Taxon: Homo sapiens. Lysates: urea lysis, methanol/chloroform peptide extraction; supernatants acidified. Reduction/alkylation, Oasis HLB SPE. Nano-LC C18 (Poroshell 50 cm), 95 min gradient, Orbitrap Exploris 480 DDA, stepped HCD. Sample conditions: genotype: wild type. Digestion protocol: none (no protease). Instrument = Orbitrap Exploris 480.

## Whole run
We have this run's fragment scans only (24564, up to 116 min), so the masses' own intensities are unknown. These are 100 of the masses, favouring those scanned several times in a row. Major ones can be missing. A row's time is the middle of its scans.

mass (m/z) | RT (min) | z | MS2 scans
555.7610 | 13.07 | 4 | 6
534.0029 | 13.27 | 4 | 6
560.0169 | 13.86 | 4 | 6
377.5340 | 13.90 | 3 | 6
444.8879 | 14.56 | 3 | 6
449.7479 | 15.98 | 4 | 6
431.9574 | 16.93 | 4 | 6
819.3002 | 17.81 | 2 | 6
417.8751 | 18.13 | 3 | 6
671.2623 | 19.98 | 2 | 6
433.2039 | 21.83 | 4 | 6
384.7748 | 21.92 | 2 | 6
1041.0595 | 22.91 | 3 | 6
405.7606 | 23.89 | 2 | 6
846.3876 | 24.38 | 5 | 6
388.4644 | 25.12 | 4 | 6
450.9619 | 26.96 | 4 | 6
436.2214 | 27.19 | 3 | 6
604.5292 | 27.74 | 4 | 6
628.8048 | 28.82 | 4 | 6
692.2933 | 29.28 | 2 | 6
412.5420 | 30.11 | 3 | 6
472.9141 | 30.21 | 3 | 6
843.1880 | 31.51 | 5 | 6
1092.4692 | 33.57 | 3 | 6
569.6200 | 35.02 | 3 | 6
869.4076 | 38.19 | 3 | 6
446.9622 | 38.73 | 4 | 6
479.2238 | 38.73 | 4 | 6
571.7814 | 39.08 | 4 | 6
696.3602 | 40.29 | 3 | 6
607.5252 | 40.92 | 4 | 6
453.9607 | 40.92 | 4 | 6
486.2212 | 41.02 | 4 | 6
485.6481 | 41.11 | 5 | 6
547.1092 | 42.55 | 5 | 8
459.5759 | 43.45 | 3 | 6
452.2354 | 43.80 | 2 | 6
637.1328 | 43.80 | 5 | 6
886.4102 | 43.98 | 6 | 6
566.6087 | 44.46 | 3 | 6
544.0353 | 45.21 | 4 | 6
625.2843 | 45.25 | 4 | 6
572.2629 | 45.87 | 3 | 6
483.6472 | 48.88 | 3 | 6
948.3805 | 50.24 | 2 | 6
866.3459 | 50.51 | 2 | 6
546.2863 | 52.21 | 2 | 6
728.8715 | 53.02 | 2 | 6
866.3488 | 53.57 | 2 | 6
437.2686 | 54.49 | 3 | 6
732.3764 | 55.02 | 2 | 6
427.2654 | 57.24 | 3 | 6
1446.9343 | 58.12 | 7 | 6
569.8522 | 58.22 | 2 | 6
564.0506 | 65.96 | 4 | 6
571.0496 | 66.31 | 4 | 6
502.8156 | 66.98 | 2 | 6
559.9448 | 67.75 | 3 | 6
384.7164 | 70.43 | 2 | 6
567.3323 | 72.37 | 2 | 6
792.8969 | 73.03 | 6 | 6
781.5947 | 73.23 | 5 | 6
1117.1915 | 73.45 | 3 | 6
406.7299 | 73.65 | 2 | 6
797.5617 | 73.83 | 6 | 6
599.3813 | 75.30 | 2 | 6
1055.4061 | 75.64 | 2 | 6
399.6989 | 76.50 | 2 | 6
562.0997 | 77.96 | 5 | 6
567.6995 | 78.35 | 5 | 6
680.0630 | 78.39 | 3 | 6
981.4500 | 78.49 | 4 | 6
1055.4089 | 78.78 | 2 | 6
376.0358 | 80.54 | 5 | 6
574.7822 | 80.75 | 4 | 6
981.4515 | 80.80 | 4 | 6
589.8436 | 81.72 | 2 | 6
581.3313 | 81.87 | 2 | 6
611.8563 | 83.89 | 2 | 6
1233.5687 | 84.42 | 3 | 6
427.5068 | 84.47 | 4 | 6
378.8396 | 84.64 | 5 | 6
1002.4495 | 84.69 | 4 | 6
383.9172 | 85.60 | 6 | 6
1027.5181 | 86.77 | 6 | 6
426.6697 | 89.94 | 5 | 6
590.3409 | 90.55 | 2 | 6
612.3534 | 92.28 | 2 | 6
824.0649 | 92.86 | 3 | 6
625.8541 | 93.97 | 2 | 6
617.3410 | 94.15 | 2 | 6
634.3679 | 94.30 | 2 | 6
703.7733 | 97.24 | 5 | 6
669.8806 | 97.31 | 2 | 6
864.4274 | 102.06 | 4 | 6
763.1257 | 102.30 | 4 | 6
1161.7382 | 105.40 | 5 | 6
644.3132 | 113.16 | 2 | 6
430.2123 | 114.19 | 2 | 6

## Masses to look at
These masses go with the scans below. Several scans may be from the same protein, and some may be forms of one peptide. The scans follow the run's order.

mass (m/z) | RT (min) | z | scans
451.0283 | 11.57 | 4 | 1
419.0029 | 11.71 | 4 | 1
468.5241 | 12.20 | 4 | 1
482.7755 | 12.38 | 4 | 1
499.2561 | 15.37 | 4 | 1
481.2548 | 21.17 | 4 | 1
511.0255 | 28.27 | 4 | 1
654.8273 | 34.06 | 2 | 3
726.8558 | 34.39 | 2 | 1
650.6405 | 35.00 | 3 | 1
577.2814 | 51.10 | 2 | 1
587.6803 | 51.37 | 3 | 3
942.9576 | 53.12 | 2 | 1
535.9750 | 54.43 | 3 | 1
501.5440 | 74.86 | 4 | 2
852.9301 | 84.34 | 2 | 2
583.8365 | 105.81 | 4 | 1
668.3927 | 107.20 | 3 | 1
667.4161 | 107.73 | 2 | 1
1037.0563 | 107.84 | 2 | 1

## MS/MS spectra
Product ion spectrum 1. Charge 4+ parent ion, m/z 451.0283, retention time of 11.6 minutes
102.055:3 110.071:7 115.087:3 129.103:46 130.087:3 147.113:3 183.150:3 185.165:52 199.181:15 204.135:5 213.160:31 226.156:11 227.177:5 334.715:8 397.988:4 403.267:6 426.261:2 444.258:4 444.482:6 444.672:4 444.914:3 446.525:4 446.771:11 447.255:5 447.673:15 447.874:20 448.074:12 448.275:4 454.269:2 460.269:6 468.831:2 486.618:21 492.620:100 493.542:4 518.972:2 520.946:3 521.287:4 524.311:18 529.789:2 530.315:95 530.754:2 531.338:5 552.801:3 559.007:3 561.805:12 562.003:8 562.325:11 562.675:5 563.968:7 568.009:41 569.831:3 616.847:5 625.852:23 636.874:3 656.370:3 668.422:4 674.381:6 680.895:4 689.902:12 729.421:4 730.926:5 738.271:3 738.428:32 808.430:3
Peaks accounted for: 147.113 is y1 +K | 204.135 is y2 +G | 403.267 is y4 +AK | 668.422 is y6 +HK | 334.715 is y6 2+ | 561.805 is y10 2+ | 625.852 is y11 2+ +K | 689.902 is y12 2+ +K | 460.269 is y12 3+ | 738.428 is y13 2+ +P | 492.620 is y13 3+ | 530.315 is y14 3+ +L | 397.988 is y14 4+ | 568.009 is y15 3+ +L | 426.261 is y15 4+ | 213.160 is b2 +VL | 129.103 is y1-H2O | 130.087 is y1-NH3 | 552.801 is y10-H2O 2+ | 616.847 is y11-H2O 2+ | 680.895 is y12-H2O 2+ | 729.421 is y13-H2O 2+ | 185.165 is a2 | 446.525 is precursor-H2O 4+ | 446.771 is precursor-NH3 4+ | 199.181 is internal LL-CO | 226.156 is internal PK | 227.177 is internal LL | 102.055 is E immonium | 110.071 is H immonium
Ranked matches:
1. VLLPKKTESHHKAKGK [99%]
Protein: Histone H2A type 1-D (H2AC7, P20671) (or a close relative)

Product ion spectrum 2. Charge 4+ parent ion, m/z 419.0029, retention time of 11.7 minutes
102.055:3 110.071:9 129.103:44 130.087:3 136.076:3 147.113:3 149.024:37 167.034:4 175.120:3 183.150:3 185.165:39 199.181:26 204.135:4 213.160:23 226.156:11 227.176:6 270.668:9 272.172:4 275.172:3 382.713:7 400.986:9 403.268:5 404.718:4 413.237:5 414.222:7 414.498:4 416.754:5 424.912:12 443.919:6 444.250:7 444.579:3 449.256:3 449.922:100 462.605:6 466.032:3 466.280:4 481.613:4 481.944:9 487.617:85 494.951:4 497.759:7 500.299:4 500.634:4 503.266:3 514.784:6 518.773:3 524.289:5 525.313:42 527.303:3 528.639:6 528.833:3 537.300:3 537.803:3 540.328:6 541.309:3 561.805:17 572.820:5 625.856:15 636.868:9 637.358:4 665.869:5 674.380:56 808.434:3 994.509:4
Compared with scan 1, the neutral mass is about 128.10 Da lighter. Shared peaks include scan 1's b2. Shifted by that mass, divided by the ion's charge: scan 1's y4 to 275.172 (y3 here), y6 to 540.328 (y5 here), y6 2+ to 270.668 (y5 2+ here), y10 2+ to 497.759 (y9 2+ here), y11 2+ to 561.805 (y10 2+ here).
Peaks accounted for: 204.135 is y2 +KG | 275.172 is y3 +A | 403.268 is y4 +K | 540.328 is y5 +H | 270.668 is y5 2+ | 382.713 is y7 2+ +SH | 994.509 is y9 +TE | 497.759 is y9 2+ | 561.805 is y10 2+ +K | 625.856 is y11 2+ +K | 674.380 is y12 2+ +P | 449.922 is y12 3+ | 487.617 is y13 3+ +L | 525.313 is y14 3+ +L | 213.160 is b2 +VL | 665.869 is y12-NH3 2+ | 185.165 is a2 | 414.498 is precursor-H2O 4+ | 199.181 is internal LL-CO | 226.156 is internal PK | 227.176 is internal LL | 102.055 is E immonium | 110.071 is H immonium
Ranked matches:
1. VLLPKKTESHHKAKG [99%]
Protein: Histone H2A type 1-D (H2AC7, P20671) (or a close relative)

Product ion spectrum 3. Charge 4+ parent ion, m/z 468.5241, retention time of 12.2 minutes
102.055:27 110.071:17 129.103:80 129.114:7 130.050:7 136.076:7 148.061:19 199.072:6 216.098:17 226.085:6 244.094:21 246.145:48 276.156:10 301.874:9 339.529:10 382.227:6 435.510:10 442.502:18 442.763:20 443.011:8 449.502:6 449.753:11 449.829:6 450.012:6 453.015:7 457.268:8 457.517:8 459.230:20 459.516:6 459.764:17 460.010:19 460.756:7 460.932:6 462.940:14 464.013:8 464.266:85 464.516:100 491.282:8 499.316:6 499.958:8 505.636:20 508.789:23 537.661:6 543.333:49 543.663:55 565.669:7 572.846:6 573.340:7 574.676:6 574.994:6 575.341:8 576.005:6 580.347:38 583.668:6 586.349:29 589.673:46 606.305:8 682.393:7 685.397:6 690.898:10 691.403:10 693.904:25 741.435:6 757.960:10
Peaks accounted for: 148.061 is y1 +E | 276.156 is y2 +K | 491.282 is y4 +SK | 246.145 is y4 2+ | 606.305 is y5 +D | 508.789 is y9 2+ | 339.529 is y9 3+ | 572.846 is y10 2+ +K | 382.227 is y10 3+ | 693.904 is y12 2+ +LE | 462.940 is y12 3+ | 757.960 is y13 2+ +K | 505.636 is y13 3+ | 543.333 is y14 3+ +I | 586.349 is y15 3+ +E | 244.094 is b2 +NE | 690.898 is b12 2+ | 460.932 is b12 3+ | 575.341 is b15 3+ +SKK | 130.050 is y1-H2O | 685.397 is y12-NH3 2+ | 226.085 is b2-H2O | 580.347 is b5-H2O | 682.393 is b12-NH3 2+ | 216.098 is a2 | 464.013 is precursor-H2O 4+ | 464.266 is precursor-NH3 4+ | 102.055 is E immonium | 464.516 is precursor-NH3 4+ isotope | 543.663 is y14 3+ isotope | 691.403 is b12 2+ isotope
Ranked matches:
1. NEIKLEKPKGKDSKKE [99%]
Protein: Nucleolin (NCL, P19338)

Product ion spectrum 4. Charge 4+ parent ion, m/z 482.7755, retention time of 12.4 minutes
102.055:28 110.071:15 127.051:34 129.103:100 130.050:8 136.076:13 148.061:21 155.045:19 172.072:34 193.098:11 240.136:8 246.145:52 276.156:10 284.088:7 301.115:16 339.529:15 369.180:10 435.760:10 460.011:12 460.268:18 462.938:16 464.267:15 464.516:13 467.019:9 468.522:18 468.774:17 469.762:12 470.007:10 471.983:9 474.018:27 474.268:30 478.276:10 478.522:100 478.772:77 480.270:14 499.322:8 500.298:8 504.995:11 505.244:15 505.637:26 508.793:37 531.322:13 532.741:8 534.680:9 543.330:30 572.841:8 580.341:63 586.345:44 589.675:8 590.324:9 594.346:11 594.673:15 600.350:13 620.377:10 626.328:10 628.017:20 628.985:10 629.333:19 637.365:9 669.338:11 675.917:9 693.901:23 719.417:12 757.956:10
Compared with scan 3, this peptide measures about 57.01 Da heavier. The peaks in common include scan 3's y9 3+, y10 2+, y12 2+, y12 3+, y13 2+, y13 3+, y14 3+ and y15 3+. Shifted by that mass, divided by the ion's charge: scan 3's b12 2+ to 719.417 (b13 2+ here), b15 3+ to 594.346 (b16 3+ here).
Peaks accounted for: 148.061 is y1 +E | 276.156 is y2 +K | 246.145 is y4 2+ +SK | 460.268 is y8 2+ | 508.793 is y9 2+ +P | 339.529 is y9 3+ | 572.841 is y10 2+ +K | 637.365 is y11 2+ +E | 693.901 is y12 2+ +L | 462.938 is y12 3+ | 757.956 is y13 2+ +K | 505.637 is y13 3+ | 543.330 is y14 3+ +I | 586.345 is y15 3+ +E | 468.522 is y16 4+ +N | 172.072 is b2 +GN | 301.115 is b3 +E | 719.417 is b13 2+ | 594.346 is b16 3+ +SKK | 130.050 is y1-H2O | 155.045 is b2-NH3 | 284.088 is b3-NH3 | 478.276 is precursor-H2O 4+ | 478.522 is precursor-NH3 4+ | 499.322 is internal KLEK | 102.055 is E immonium | 468.774 is y16 4+ isotope | 478.772 is precursor-NH3 4+ isotope
Ranked matches:
1. GNEIKLEKPKGKDSKKE [99%]
Protein: Nucleolin (NCL, P19338)

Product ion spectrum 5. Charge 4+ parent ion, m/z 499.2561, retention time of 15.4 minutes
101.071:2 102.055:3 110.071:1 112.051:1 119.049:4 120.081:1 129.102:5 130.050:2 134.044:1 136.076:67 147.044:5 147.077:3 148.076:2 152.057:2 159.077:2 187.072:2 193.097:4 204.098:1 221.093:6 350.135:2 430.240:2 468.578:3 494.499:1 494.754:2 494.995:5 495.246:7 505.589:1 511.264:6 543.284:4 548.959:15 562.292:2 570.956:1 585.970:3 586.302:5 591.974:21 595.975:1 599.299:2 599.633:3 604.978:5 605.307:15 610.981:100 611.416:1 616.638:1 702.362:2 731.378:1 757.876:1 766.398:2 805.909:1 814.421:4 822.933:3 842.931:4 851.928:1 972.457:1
Peaks accounted for: 147.077 is y1 +Q | 204.098 is y2 +G | 731.378 is y6 | 430.240 is y7 2+ +K | 702.362 is y11 2+ | 468.578 is y11 3+ | 766.398 is y12 2+ +Q | 511.264 is y12 3+ | 822.933 is y13 2+ +L | 548.959 is y13 3+ | 591.974 is y14 3+ +E | 610.981 is y15 3+ +G | 221.093 is b2 +YG | 350.135 is b3 +E | 616.638 is b15 3+ | 130.050 is y1-NH3 | 187.072 is y2-NH3 | 757.876 is y12-NH3 2+ | 814.421 is y13-NH3 2+ | 193.097 is a2 | 494.995 is precursor-NH3 4+ | 101.071 is Q immonium | 102.055 is E immonium | 136.076 is Y immonium | 495.246 is precursor-NH3 4+ isotope
Ranked matches:
1. YGELQRMQEKERNKGQ [99%]
Protein: Promotilin (MLN, P12872)

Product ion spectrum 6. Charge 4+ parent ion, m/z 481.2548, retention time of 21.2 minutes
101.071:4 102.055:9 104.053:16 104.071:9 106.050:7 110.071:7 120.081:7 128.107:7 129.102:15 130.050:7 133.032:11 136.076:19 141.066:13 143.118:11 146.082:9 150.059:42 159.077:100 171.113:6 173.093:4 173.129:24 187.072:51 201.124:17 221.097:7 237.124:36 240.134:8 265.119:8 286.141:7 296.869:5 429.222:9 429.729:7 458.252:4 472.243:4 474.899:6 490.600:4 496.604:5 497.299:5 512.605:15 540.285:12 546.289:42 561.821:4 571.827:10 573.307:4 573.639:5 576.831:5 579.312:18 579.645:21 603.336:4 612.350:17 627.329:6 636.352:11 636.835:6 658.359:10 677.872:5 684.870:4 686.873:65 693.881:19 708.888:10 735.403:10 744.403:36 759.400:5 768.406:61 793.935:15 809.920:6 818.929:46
Peaks accounted for: 150.059 is y1 +M | 221.097 is y2 +A | 571.827 is y10 2+ | 636.352 is y11 2+ +E | 686.873 is y12 2+ +T | 458.252 is y12 3+ | 768.406 is y13 2+ +Y | 512.605 is y13 3+ | 818.929 is y14 2+ +T | 546.289 is y14 3+ | 579.312 is y15 3+ +V | 187.072 is b2 +DA | 286.141 is b3 +V | 677.872 is y12-H2O 2+ | 759.400 is y13-H2O 2+ | 809.920 is y14-H2O 2+ | 159.077 is a2 | 143.118 is internal AV-CO | 171.113 is internal AV | 173.093 is internal TA | 173.129 is internal VT-CO | 201.124 is internal VT | 237.124 is internal TY-CO | 265.119 is internal TY | 102.055 is E immonium | 104.053 is M immonium | 110.071 is H immonium | 136.076 is Y immonium | 579.645 is y15 3+ isotope
Ranked matches:
1. DAVTYTEHAKRKTVTAM [99%]
Protein: Histone H4 (H4C1, P62805)

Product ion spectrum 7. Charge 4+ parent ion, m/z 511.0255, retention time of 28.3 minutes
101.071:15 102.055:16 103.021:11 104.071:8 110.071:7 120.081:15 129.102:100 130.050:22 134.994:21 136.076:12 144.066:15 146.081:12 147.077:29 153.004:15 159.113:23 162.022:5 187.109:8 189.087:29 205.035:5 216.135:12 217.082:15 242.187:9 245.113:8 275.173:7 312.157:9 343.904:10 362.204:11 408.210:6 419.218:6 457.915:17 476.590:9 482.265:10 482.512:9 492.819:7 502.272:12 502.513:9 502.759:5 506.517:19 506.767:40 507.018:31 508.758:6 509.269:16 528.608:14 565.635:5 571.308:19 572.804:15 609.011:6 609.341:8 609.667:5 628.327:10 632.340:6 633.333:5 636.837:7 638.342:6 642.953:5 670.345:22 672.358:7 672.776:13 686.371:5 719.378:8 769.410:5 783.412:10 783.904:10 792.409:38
Peaks accounted for: 147.077 is y1 +Q | 275.173 is y2 +K | 362.204 is y3 +S | 509.269 is y4 +F | 508.758 is y8 2+ | 572.804 is y9 2+ +K | 636.837 is y10 2+ +Q | 686.371 is y11 2+ +V | 457.915 is y11 3+ | 792.409 is y13 2+ +PD | 528.608 is y13 3+ | 571.308 is y14 3+ +K | 482.265 is y16 4+ +TI | 217.082 is b2 +DT | 670.345 is b6 | 769.410 is b7 +V | 632.340 is b16 3+ | 130.050 is y1-NH3 | 628.327 is y10-NH3 2+ | 783.412 is y13-H2O 2+ | 783.904 is y13-NH3 2+ | 312.157 is b3-H2O | 189.087 is a2 | 506.517 is precursor-H2O 4+ | 506.767 is precursor-NH3 4+ | 216.135 is internal KS | 242.187 is internal IK | 101.071 is Q immonium | 102.055 is E immonium | 120.081 is F immonium | 136.076 is Y immonium | 482.512 is y16 4+ isotope | 507.018 is precursor-NH3 4+ isotope
Ranked matches:
1. DTIKPDVQKSKEYFSKQ [99%]
Protein: Peroxiredoxin-1 (PRDX1, Q06830)

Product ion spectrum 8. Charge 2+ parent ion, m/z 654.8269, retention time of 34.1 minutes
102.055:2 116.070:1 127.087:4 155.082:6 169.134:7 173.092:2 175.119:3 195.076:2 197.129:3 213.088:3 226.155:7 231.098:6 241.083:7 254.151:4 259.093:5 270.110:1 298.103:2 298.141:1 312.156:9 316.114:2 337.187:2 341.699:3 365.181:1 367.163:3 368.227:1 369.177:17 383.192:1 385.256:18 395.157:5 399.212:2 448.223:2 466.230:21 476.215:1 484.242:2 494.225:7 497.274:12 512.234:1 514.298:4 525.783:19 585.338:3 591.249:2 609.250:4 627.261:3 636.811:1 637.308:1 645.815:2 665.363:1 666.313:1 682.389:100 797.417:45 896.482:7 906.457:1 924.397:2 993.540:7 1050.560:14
Peaks accounted for: 175.119 is y1 +R | 385.256 is y3 +PI | 514.298 is y4 +E | 585.338 is y5 +A | 682.389 is y6 +P | 341.699 is y6 2+ | 797.417 is y7 +D | 399.212 is y7 2+ | 896.482 is y8 +V | 993.540 is y9 +P | 497.274 is y9 2+ | 1050.560 is y10 +G | 525.783 is y10 2+ | 259.093 is b2 +EE | 316.114 is b3 +G | 512.234 is b5 +PV | 627.261 is b6 +D | 924.397 is b9 +PAE | 368.227 is y3-NH3 | 665.363 is y6-NH3 | 241.083 is b2-H2O | 298.103 is b3-H2O | 395.157 is b4-H2O | 494.225 is b5-H2O | 609.250 is b6-H2O | 102.055 is a1 | 231.098 is a2 | 484.242 is a5 | 645.815 is precursor-H2O 2+ | 127.087 is internal GP-CO | 155.082 is internal GP | 169.134 is internal PV-CO | 197.129 is internal PV | 213.088 is internal DP | 254.151 is internal GPV | 298.141 is internal PAE | 312.156 is internal PVD | 369.177 is internal GPVD | 383.192 is internal EGPV
Ranked matches:
1. EEGPVDPAEPIR [99%]
Protein: Promotilin (MLN, P12872)

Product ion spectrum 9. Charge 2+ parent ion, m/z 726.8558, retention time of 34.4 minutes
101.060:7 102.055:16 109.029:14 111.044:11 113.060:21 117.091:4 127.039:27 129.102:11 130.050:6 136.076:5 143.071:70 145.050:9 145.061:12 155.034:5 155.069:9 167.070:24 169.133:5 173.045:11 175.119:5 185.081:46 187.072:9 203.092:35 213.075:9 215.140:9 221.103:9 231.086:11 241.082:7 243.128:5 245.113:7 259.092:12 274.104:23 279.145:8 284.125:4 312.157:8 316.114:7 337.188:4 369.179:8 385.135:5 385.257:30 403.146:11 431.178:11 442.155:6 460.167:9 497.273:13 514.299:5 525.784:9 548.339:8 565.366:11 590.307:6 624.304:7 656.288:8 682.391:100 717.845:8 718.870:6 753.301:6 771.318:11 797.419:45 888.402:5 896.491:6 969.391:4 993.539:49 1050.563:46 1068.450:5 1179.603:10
Relative to scan 8, this peptide measures about 144.06 Da heavier. Recurring here: scan 8's y4, y6, y7, y8, y9, y9 2+, y10 and y10 2+. Moved by the same mass: scan 8's b2 to 403.146 (b4 here), b3 to 460.167 (b5 here), b5 to 656.288 (b7 here), b6 to 771.318 (b8 here), b9 to 1068.450 (b11 here).
Peaks accounted for: 175.119 is y1 +R | 385.257 is y3 +PI | 514.299 is y4 +E | 682.391 is y6 +PA | 797.419 is y7 +D | 896.491 is y8 +V | 993.539 is y9 +P | 497.273 is y9 2+ | 1050.563 is y10 +G | 525.784 is y10 2+ | 1179.603 is y11 +E | 590.307 is y11 2+ | 145.061 is b2 +SG | 274.104 is b3 +E | 403.146 is b4 +E | 460.167 is b5 +G | 656.288 is b7 +PV | 771.318 is b8 +D | 1068.450 is b11 +PAE | 385.135 is b4-H2O | 442.155 is b5-H2O | 753.301 is b8-H2O | 717.845 is precursor-H2O 2+ | 187.072 is internal GE | 241.082 is internal EE-H2O | 259.092 is internal EE | 284.125 is internal EGP | 312.157 is internal PVD | 316.114 is internal GEE | 369.179 is internal GPVD | 102.055 is E immonium
Ranked matches:
1. SGEEGPVDPAEPIR [99%]
Protein: Promotilin (MLN, P12872)

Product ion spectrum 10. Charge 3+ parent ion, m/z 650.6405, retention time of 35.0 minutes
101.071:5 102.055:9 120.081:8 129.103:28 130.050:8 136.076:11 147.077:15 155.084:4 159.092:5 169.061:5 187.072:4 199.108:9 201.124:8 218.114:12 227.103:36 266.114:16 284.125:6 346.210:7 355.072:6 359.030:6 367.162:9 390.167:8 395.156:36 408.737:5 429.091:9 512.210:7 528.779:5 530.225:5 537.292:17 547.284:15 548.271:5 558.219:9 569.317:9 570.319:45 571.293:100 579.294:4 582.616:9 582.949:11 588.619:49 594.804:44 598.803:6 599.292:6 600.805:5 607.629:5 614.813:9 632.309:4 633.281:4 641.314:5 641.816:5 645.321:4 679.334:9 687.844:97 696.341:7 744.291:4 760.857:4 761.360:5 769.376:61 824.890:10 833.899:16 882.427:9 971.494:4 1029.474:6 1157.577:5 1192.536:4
Peaks accounted for: 147.077 is y1 +Q | 218.114 is y2 +A | 346.210 is y3 +K | 408.737 is y7 2+ | 537.292 is y9 2+ +QE | 594.804 is y10 2+ +D | 687.844 is y11 2+ +W | 769.376 is y12 2+ +Y | 833.899 is y13 2+ +E | 882.427 is y14 2+ +P | 588.619 is y14 3+ | 607.629 is y15 3+ +G | 187.072 is b2 +EG | 284.125 is b3 +P | 130.050 is y1-NH3 | 528.779 is y9-NH3 2+ | 679.334 is y11-NH3 2+ | 760.857 is y12-NH3 2+ | 824.890 is y13-H2O 2+ | 169.061 is b2-H2O | 266.114 is b3-H2O | 395.156 is b4-H2O | 558.219 is b5-H2O | 102.055 is a1 | 199.108 is internal PE-CO | 227.103 is internal PE | 390.167 is internal PEY | 101.071 is Q immonium | 136.076 is Y immonium | 159.092 is W immonium | 761.360 is y12-NH3 2+ isotope
Ranked matches:
1. EGPEYWDQETRNVKAQ [99%]
Protein: HLA class I histocompatibility antigen, A alpha chain (HLA-A, P04439)

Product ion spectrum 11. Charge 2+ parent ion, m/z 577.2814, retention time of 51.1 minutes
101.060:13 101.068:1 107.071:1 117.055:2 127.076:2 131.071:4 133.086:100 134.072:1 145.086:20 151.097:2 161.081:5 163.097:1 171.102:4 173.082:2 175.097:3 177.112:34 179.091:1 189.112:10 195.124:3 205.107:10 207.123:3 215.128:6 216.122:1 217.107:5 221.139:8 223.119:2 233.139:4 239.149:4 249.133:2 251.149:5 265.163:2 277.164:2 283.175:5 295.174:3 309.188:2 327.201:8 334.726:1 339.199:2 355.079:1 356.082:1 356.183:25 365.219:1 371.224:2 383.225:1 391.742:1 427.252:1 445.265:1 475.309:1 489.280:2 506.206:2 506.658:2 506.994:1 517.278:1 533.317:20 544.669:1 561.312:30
Peaks accounted for: -
Ranked matches: unassigned

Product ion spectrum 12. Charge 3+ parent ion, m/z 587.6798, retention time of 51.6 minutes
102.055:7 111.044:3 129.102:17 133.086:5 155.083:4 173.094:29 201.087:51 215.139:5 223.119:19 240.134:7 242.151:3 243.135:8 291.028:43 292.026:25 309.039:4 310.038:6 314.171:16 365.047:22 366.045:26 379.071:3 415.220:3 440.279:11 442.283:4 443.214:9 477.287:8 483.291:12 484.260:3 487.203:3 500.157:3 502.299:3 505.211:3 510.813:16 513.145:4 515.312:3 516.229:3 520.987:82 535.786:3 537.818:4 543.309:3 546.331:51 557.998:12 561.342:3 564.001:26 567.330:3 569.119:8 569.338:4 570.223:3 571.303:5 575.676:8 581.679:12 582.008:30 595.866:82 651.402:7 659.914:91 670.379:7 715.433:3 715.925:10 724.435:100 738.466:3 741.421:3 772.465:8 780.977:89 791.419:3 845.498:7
Peaks accounted for: 442.283 is y7 2+ | 510.813 is y8 2+ +H | 546.331 is y9 2+ +A | 595.866 is y10 2+ +V | 659.914 is y11 2+ +K | 724.435 is y12 2+ +E | 483.291 is y12 3+ | 780.977 is y13 2+ +L | 520.987 is y13 3+ | 845.498 is y14 2+ +E | 564.001 is y14 3+ | 201.087 is b2 +AE | 314.171 is b3 +L | 443.214 is b4 +E | 670.379 is b6 +KV | 741.421 is b7 +A | 502.299 is y8-NH3 2+ | 537.818 is y9-NH3 2+ | 651.402 is y11-NH3 2+ | 715.433 is y12-H2O 2+ | 715.925 is y12-NH3 2+ | 772.465 is y13-NH3 2+ | 173.094 is a2 | 415.220 is a4 | 581.679 is precursor-H2O 3+ | 582.008 is precursor-NH3 3+ | 215.139 is internal EL-CO | 242.151 is internal QL | 243.135 is internal EL | 102.055 is E immonium
Ranked matches:
1. AELEKVAHQLQALRR-[Amidated] [99%]
Protein: Chromogranin-A (CHGA, P10645)

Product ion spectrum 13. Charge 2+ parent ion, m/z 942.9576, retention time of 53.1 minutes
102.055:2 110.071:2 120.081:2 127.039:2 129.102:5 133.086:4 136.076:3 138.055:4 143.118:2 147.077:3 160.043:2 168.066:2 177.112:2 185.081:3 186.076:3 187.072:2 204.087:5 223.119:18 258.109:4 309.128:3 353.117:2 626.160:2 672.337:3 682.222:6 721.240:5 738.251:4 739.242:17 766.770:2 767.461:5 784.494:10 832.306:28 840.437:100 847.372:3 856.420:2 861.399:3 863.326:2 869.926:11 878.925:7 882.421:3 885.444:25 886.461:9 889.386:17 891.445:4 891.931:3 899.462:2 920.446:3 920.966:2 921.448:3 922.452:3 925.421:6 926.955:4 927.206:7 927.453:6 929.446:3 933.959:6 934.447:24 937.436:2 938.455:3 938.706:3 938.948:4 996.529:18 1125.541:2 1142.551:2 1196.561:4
Peaks accounted for: 147.077 is y1 +Q | 672.337 is y5 | 996.529 is y8 +PRA | 885.444 is y15 2+ | 187.072 is b2 +DA | 258.109 is b3 +A | 889.386 is b8 | 1142.551 is b10 +PR | 869.926 is b15 2+ | 1196.561 is b11-NH3 | 933.959 is precursor-H2O 2+ | 934.447 is precursor-NH3 2+ | 102.055 is E immonium
Ranked matches:
1. DAASQRMEPRAPWIEQ [99%]
Protein: HLA class I histocompatibility antigen, A alpha chain (HLA-A, P04439)

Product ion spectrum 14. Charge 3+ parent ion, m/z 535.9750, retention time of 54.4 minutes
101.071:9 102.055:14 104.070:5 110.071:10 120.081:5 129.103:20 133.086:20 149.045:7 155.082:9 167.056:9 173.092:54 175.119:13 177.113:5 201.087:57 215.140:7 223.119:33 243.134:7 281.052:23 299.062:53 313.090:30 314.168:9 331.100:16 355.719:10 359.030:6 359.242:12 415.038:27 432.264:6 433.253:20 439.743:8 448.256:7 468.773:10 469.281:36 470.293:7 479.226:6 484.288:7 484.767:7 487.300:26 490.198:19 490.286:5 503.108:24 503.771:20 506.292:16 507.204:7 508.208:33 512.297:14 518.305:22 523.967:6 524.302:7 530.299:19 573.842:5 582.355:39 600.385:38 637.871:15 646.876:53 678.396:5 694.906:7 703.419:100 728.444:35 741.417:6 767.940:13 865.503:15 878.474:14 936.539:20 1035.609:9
Against scan 12, the neutral mass is about 155.11 Da lighter. Shared peaks include that scan's b2, b3 and b7. Moved by the same mass, divided by the ion's charge: that scan's y8 2+ to 433.253 (y7 2+ here), y9 2+ to 468.773 (y8 2+ here), y10 2+ to 518.305 (y9 2+ here), y11 2+ to 582.355 (y10 2+ here), y12 2+ to 646.876 (y11 2+ here).
Peaks accounted for: 175.119 is y1 +R | 359.242 is y3 +AL | 487.300 is y4 +Q | 600.385 is y5 +L | 728.444 is y6 +Q | 865.503 is y7 +H | 433.253 is y7 2+ | 936.539 is y8 +A | 468.773 is y8 2+ | 1035.609 is y9 +V | 518.305 is y9 2+ | 582.355 is y10 2+ +K | 646.876 is y11 2+ +E | 703.419 is y12 2+ +L | 469.281 is y12 3+ | 767.940 is y13 2+ +E | 512.297 is y13 3+ | 201.087 is b2 +AE | 314.168 is b3 +L | 741.417 is b7 | 878.474 is b8 +H | 439.743 is b8 2+ | 503.771 is b9 2+ +Q | 573.842 is y10-NH3 2+ | 637.871 is y11-H2O 2+ | 694.906 is y12-NH3 2+ | 173.092 is a2 | 530.299 is precursor-NH3 3+ | 215.140 is internal EL-CO | 243.134 is internal EL | 101.071 is Q immonium | 102.055 is E immonium | 110.071 is H immonium
Ranked matches:
1. AELEKVAHQLQALR [99%]
Protein: Chromogranin-A (CHGA, P10645)

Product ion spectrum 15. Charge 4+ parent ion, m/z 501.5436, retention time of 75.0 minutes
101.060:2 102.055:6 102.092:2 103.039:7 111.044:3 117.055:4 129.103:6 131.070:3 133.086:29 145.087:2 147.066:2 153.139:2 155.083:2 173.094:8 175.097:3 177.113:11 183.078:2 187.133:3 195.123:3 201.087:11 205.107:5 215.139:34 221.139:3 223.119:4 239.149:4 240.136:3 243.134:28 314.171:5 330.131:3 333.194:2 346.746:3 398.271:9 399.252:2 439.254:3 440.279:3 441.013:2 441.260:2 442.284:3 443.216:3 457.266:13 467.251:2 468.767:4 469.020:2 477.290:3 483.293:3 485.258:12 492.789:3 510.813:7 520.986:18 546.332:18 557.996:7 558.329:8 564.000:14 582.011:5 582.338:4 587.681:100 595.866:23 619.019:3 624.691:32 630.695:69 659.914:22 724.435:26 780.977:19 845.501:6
Compared with scan 12, the neutral mass is about 242.13 Da heavier. The peaks in common include that scan's y10 2+, y11 2+, y12 2+, y12 3+, y13 2+, y13 3+, y14 2+ and y14 3+. Moved by the same mass: that scan's b2 to 443.216 (b4 here).
Peaks accounted for: 442.284 is y7 2+ | 510.813 is y8 2+ +H | 546.332 is y9 2+ +A | 595.866 is y10 2+ +V | 659.914 is y11 2+ +K | 440.279 is y11 3+ | 724.435 is y12 2+ +E | 483.293 is y12 3+ | 780.977 is y13 2+ +L | 520.986 is y13 3+ | 845.501 is y14 2+ +E | 564.000 is y14 3+ | 587.681 is y15 3+ +A | 441.013 is y15 4+ | 630.695 is y16 3+ +E | 243.134 is b2 +IE | 314.171 is b3 +A | 443.216 is b4 +E | 215.139 is a2 | 173.094 is internal EA-CO | 183.078 is internal EA-H2O | 201.087 is internal EA | 330.131 is internal EAE | 102.055 is E immonium | 441.260 is y15 4+ isotope
Ranked matches:
1. IEAELEKVAHQLQALRR-[Amidated] [99%]
Protein: Chromogranin-A (CHGA, P10645)

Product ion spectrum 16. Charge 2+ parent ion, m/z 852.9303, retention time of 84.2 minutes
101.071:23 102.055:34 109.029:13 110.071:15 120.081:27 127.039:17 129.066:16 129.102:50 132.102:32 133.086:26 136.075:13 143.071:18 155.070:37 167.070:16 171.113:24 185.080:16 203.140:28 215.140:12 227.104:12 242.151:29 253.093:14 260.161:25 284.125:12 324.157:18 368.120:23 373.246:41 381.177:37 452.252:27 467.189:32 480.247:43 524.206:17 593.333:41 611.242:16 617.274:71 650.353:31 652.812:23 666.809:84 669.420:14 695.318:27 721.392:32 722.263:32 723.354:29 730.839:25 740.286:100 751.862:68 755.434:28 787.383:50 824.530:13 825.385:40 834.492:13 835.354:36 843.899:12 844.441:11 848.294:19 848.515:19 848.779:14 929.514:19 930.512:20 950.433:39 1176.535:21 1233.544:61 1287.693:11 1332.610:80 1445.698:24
Peaks accounted for: 132.102 is y1 +L | 203.140 is y2 +A | 260.161 is y3 +G | 373.246 is y4 +L | 755.434 is y8 | 253.093 is b2 +DH | 368.120 is b3 +D | 467.189 is b4 +V | 524.206 is b5 +G | 611.242 is b6 +S | 740.286 is b7 +E | 950.433 is b9 +LP | 1176.535 is b11 +PE | 1233.544 is b12 +G | 617.274 is b12 2+ | 1332.610 is b13 +V | 666.809 is b13 2+ | 1445.698 is b14 +L | 723.354 is b14 2+ | 751.862 is b15 2+ +G | 787.383 is b16 2+ +A | 242.151 is y3-H2O | 835.354 is b8-H2O | 101.071 is internal GA-CO | 129.066 is internal GA | 171.113 is internal LG | 227.104 is internal PE | 284.125 is internal PEG | 324.157 is internal PPE | 381.177 is internal PPEG | 480.247 is internal PPEGV | 593.333 is internal PPEGVL | 102.055 is E immonium | 110.071 is H immonium
Ranked matches:
1. DHDVGSELPPEGVLGAL [99%]
Protein: ProSAAS (PCSK1N, Q9UHG2)

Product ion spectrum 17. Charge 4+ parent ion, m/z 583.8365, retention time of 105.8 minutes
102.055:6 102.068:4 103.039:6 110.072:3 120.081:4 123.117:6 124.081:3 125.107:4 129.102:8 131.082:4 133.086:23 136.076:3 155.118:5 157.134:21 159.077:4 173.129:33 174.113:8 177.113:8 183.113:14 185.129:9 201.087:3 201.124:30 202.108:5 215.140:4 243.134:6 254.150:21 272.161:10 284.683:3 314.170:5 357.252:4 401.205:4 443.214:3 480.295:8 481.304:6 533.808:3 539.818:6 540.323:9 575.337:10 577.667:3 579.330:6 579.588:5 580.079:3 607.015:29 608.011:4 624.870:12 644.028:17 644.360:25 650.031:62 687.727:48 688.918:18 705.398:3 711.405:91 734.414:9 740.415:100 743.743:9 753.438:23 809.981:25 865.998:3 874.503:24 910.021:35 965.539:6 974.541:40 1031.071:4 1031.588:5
Peaks accounted for: 539.818 is y9 2+ | 575.337 is y10 2+ +A | 624.870 is y11 2+ +V | 688.918 is y12 2+ +K | 753.438 is y13 2+ +E | 809.981 is y14 2+ +L | 540.323 is y14 3+ | 874.503 is y15 2+ +E | 910.021 is y16 2+ +A | 607.015 is y16 3+ | 974.541 is y17 2+ +E | 650.031 is y17 3+ | 687.727 is y18 3+ +I | 711.405 is y19 3+ +A | 533.808 is y19 4+ | 740.415 is y20 3+ +S | 201.124 is b2 +LS | 272.161 is b3 +A | 965.539 is y17-H2O 2+ | 183.113 is b2-H2O | 254.150 is b3-H2O | 173.129 is a2 | 579.330 is precursor-H2O 4+ | 131.082 is internal SA-CO | 157.134 is internal AI-CO | 159.077 is internal SA | 185.129 is internal AI | 201.087 is internal EA | 215.140 is internal IE-CO | 243.134 is internal IE | 314.170 is internal AIE | 401.205 is internal SAIE | 443.214 is internal IEAE | 102.055 is E immonium | 110.072 is H immonium
Ranked matches:
1. LSAIEAELEKVAHQLQALRRG [99%]
Protein: Chromogranin-A (CHGA, P10645)

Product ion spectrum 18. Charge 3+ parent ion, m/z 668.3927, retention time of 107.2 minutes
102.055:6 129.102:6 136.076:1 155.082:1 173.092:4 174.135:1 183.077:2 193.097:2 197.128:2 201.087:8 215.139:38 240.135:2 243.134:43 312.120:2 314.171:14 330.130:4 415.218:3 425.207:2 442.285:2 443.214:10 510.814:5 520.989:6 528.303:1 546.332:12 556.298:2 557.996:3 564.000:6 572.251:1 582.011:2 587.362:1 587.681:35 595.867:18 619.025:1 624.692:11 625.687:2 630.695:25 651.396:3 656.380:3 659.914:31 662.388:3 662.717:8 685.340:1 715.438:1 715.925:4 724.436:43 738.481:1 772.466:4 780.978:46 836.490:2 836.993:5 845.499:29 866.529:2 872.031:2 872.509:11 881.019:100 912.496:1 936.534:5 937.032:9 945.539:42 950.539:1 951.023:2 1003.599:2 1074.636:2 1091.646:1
The same neutral mass as scan 15, at another charge, but 32 min later. Recurring here: scan 15's y10 2+, y11 2+, y12 2+, y13 2+, y14 2+, y14 3+, y15 3+ and y16 3+.
Peaks accounted for: 174.135 is y1 +R-[Amidated] | 442.285 is y7 2+ | 510.814 is y8 2+ +H | 546.332 is y9 2+ +A | 595.867 is y10 2+ +V | 659.914 is y11 2+ +K | 724.436 is y12 2+ +E | 780.978 is y13 2+ +L | 845.499 is y14 2+ +E | 564.000 is y14 3+ | 881.019 is y15 2+ +A | 587.681 is y15 3+ | 945.539 is y16 2+ +E | 630.695 is y16 3+ | 243.134 is b2 +IE | 314.171 is b3 +A | 443.214 is b4 +E | 556.298 is b5 +L | 685.340 is b6 +E | 738.481 is y6-NH3 | 866.529 is y7-NH3 | 1003.599 is y8-NH3 | 1074.636 is y9-NH3 | 651.396 is y11-NH3 2+ | 715.925 is y12-NH3 2+ | 772.466 is y13-NH3 2+ | 836.490 is y14-H2O 2+ | 836.993 is y14-NH3 2+ | 872.509 is y15-NH3 2+ | 936.534 is y16-H2O 2+ | 937.032 is y16-NH3 2+ | 425.207 is b4-H2O | 215.139 is a2 | 415.218 is a4 | 528.303 is a5 | 662.388 is precursor-H2O 3+ | 662.717 is precursor-NH3 3+ | 173.092 is internal EA-CO | 183.077 is internal EA-H2O | 201.087 is internal EA | 312.120 is internal EAE-H2O | 330.130 is internal EAE | 102.055 is E immonium
Ranked matches:
1. IEAELEKVAHQLQALRR-[Amidated] [99%]
Protein: Chromogranin-A (CHGA, P10645)

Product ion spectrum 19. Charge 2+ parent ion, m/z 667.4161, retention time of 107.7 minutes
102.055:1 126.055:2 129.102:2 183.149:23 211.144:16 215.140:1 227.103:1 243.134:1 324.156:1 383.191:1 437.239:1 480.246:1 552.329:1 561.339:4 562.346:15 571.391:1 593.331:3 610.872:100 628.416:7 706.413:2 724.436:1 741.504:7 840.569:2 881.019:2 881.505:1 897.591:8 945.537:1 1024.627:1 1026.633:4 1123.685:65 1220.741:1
Peaks accounted for: 571.391 is y5 | 628.416 is y6 +G | 741.504 is y7 +L | 840.569 is y8 +V | 897.591 is y9 +G | 1026.633 is y10 +E | 1123.685 is y11 +P | 562.346 is y11 2+ | 1220.741 is y12 +P | 610.872 is y12 2+ | 211.144 is b2 +LP | 437.239 is b4 +PE | 593.331 is b6 +GV | 706.413 is b7 +L | 183.149 is a2 | 227.103 is internal PE | 324.156 is internal PPE | 383.191 is internal PEGV | 480.246 is internal PPEGV | 102.055 is E immonium
Ranked matches:
1. LPPEGVLGALLRV [99%]
Protein: ProSAAS (PCSK1N, Q9UHG2)

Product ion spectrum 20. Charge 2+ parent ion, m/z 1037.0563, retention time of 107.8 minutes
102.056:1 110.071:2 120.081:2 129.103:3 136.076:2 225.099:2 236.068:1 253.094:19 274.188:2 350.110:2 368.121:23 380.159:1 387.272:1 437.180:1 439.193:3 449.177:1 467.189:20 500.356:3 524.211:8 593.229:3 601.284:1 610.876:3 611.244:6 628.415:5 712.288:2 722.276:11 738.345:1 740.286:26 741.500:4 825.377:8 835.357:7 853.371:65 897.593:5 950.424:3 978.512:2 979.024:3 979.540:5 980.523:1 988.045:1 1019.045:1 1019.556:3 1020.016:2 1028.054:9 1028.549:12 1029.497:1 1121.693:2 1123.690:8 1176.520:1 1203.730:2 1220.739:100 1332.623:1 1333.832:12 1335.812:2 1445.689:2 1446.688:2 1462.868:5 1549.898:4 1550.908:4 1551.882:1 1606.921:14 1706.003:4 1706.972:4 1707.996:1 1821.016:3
Compared with scan 16, this peptide measures about 368.25 Da heavier. Recurring here: scan 16's b3, b4, b5, b6, b7, b9, b11 and b14. Shifted by that mass: that scan's y1 to 500.356 (y4 here), y3 to 628.415 (y6 here), y4 to 741.500 (y7 here), y8 to 1123.690 (y11 here).
Peaks accounted for: 274.188 is y2 +RV | 387.272 is y3 +L | 500.356 is y4 +L | 628.415 is y6 +GA | 741.500 is y7 +L | 897.593 is y9 +GV | 1123.690 is y11 +PE | 1220.739 is y12 +P | 610.876 is y12 2+ | 1333.832 is y13 +L | 1462.868 is y14 +E | 1549.898 is y15 +S | 1606.921 is y16 +G | 1706.003 is y17 +V | 1821.016 is y18 +D | 979.540 is y19 2+ +H | 253.094 is b2 +DH | 368.121 is b3 +D | 467.189 is b4 +V | 524.211 is b5 +G | 611.244 is b6 +S | 740.286 is b7 +E | 853.371 is b8 +L | 950.424 is b9 +P | 1176.520 is b11 +PE | 1445.689 is b14 +GVL | 978.512 is b19 2+ | 350.110 is b3-H2O | 449.177 is b4-H2O | 593.229 is b6-H2O | 722.276 is b7-H2O | 835.357 is b8-H2O | 225.099 is a2 | 439.193 is a4 | 712.288 is a7 | 825.377 is a8 | 1028.054 is precursor-H2O 2+ | 1028.549 is precursor-NH3 2+ | 102.056 is E immonium | 110.071 is H immonium | 1446.688 is b14 isotope | 1550.908 is y15 isotope
Ranked matches:
1. DHDVGSELPPEGVLGALLRV [99%]
Protein: ProSAAS (PCSK1N, Q9UHG2)

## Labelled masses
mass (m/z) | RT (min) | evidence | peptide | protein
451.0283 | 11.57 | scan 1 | VLLPKKTESHHKAKGK | H2AC7 (or a close relative)
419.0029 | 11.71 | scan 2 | VLLPKKTESHHKAKG | H2AC7 (or a close relative)
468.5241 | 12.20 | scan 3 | NEIKLEKPKGKDSKKE | NCL
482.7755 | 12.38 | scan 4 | GNEIKLEKPKGKDSKKE | NCL
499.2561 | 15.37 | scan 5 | YGELQRMQEKERNKGQ | MLN
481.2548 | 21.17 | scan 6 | DAVTYTEHAKRKTVTAM | H4C1
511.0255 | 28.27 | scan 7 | DTIKPDVQKSKEYFSKQ | PRDX1
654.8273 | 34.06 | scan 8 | EEGPVDPAEPIR | MLN
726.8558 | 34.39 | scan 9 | SGEEGPVDPAEPIR | MLN
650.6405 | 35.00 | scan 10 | EGPEYWDQETRNVKAQ | HLA-A
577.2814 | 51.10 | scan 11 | unlabelled | -
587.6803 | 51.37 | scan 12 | AELEKVAHQLQALRR-[Amidated] | CHGA
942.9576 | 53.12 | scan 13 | DAASQRMEPRAPWIEQ | HLA-A
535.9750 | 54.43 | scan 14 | AELEKVAHQLQALR | CHGA
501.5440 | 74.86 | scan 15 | IEAELEKVAHQLQALRR-[Amidated] | CHGA
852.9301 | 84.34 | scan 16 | DHDVGSELPPEGVLGAL | PCSK1N
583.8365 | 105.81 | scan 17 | LSAIEAELEKVAHQLQALRRG | CHGA
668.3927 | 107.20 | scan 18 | IEAELEKVAHQLQALRR-[Amidated] | CHGA
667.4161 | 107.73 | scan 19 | LPPEGVLGALLRV | PCSK1N
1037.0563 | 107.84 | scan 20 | DHDVGSELPPEGVLGALLRV | PCSK1N

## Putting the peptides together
- Scans 1 and 2: 2 peptides of Histone H2A type 1-D (H2AC7, P20671). These scans cover residues 115-130 of its 130 residues. Each could also come from a close relative.
- Scans 3 and 4: 2 peptides of Nucleolin (NCL, P19338). These scans cover residues 373-389 of its 710 residues.
- Scans 5, 8 and 9: 3 peptides of Promotilin (MLN, P12872). These scans cover residues 32-47 and 57-70 of its 115 residues.
- Scans 10 and 13: 2 peptides of HLA class I histocompatibility antigen, A alpha chain (HLA-A, P04439). These scans cover residues 63-94 of its 365 residues.
- Scans 12, 14, 15, 17 and 18: 4 peptides of Chromogranin-A (CHGA, P10645). These scans cover residues 437-457 of its 457 residues.
- Scans 16, 19 and 20: 3 peptides of ProSAAS (PCSK1N, Q9UHG2). These scans cover residues 223-242 of its 260 residues.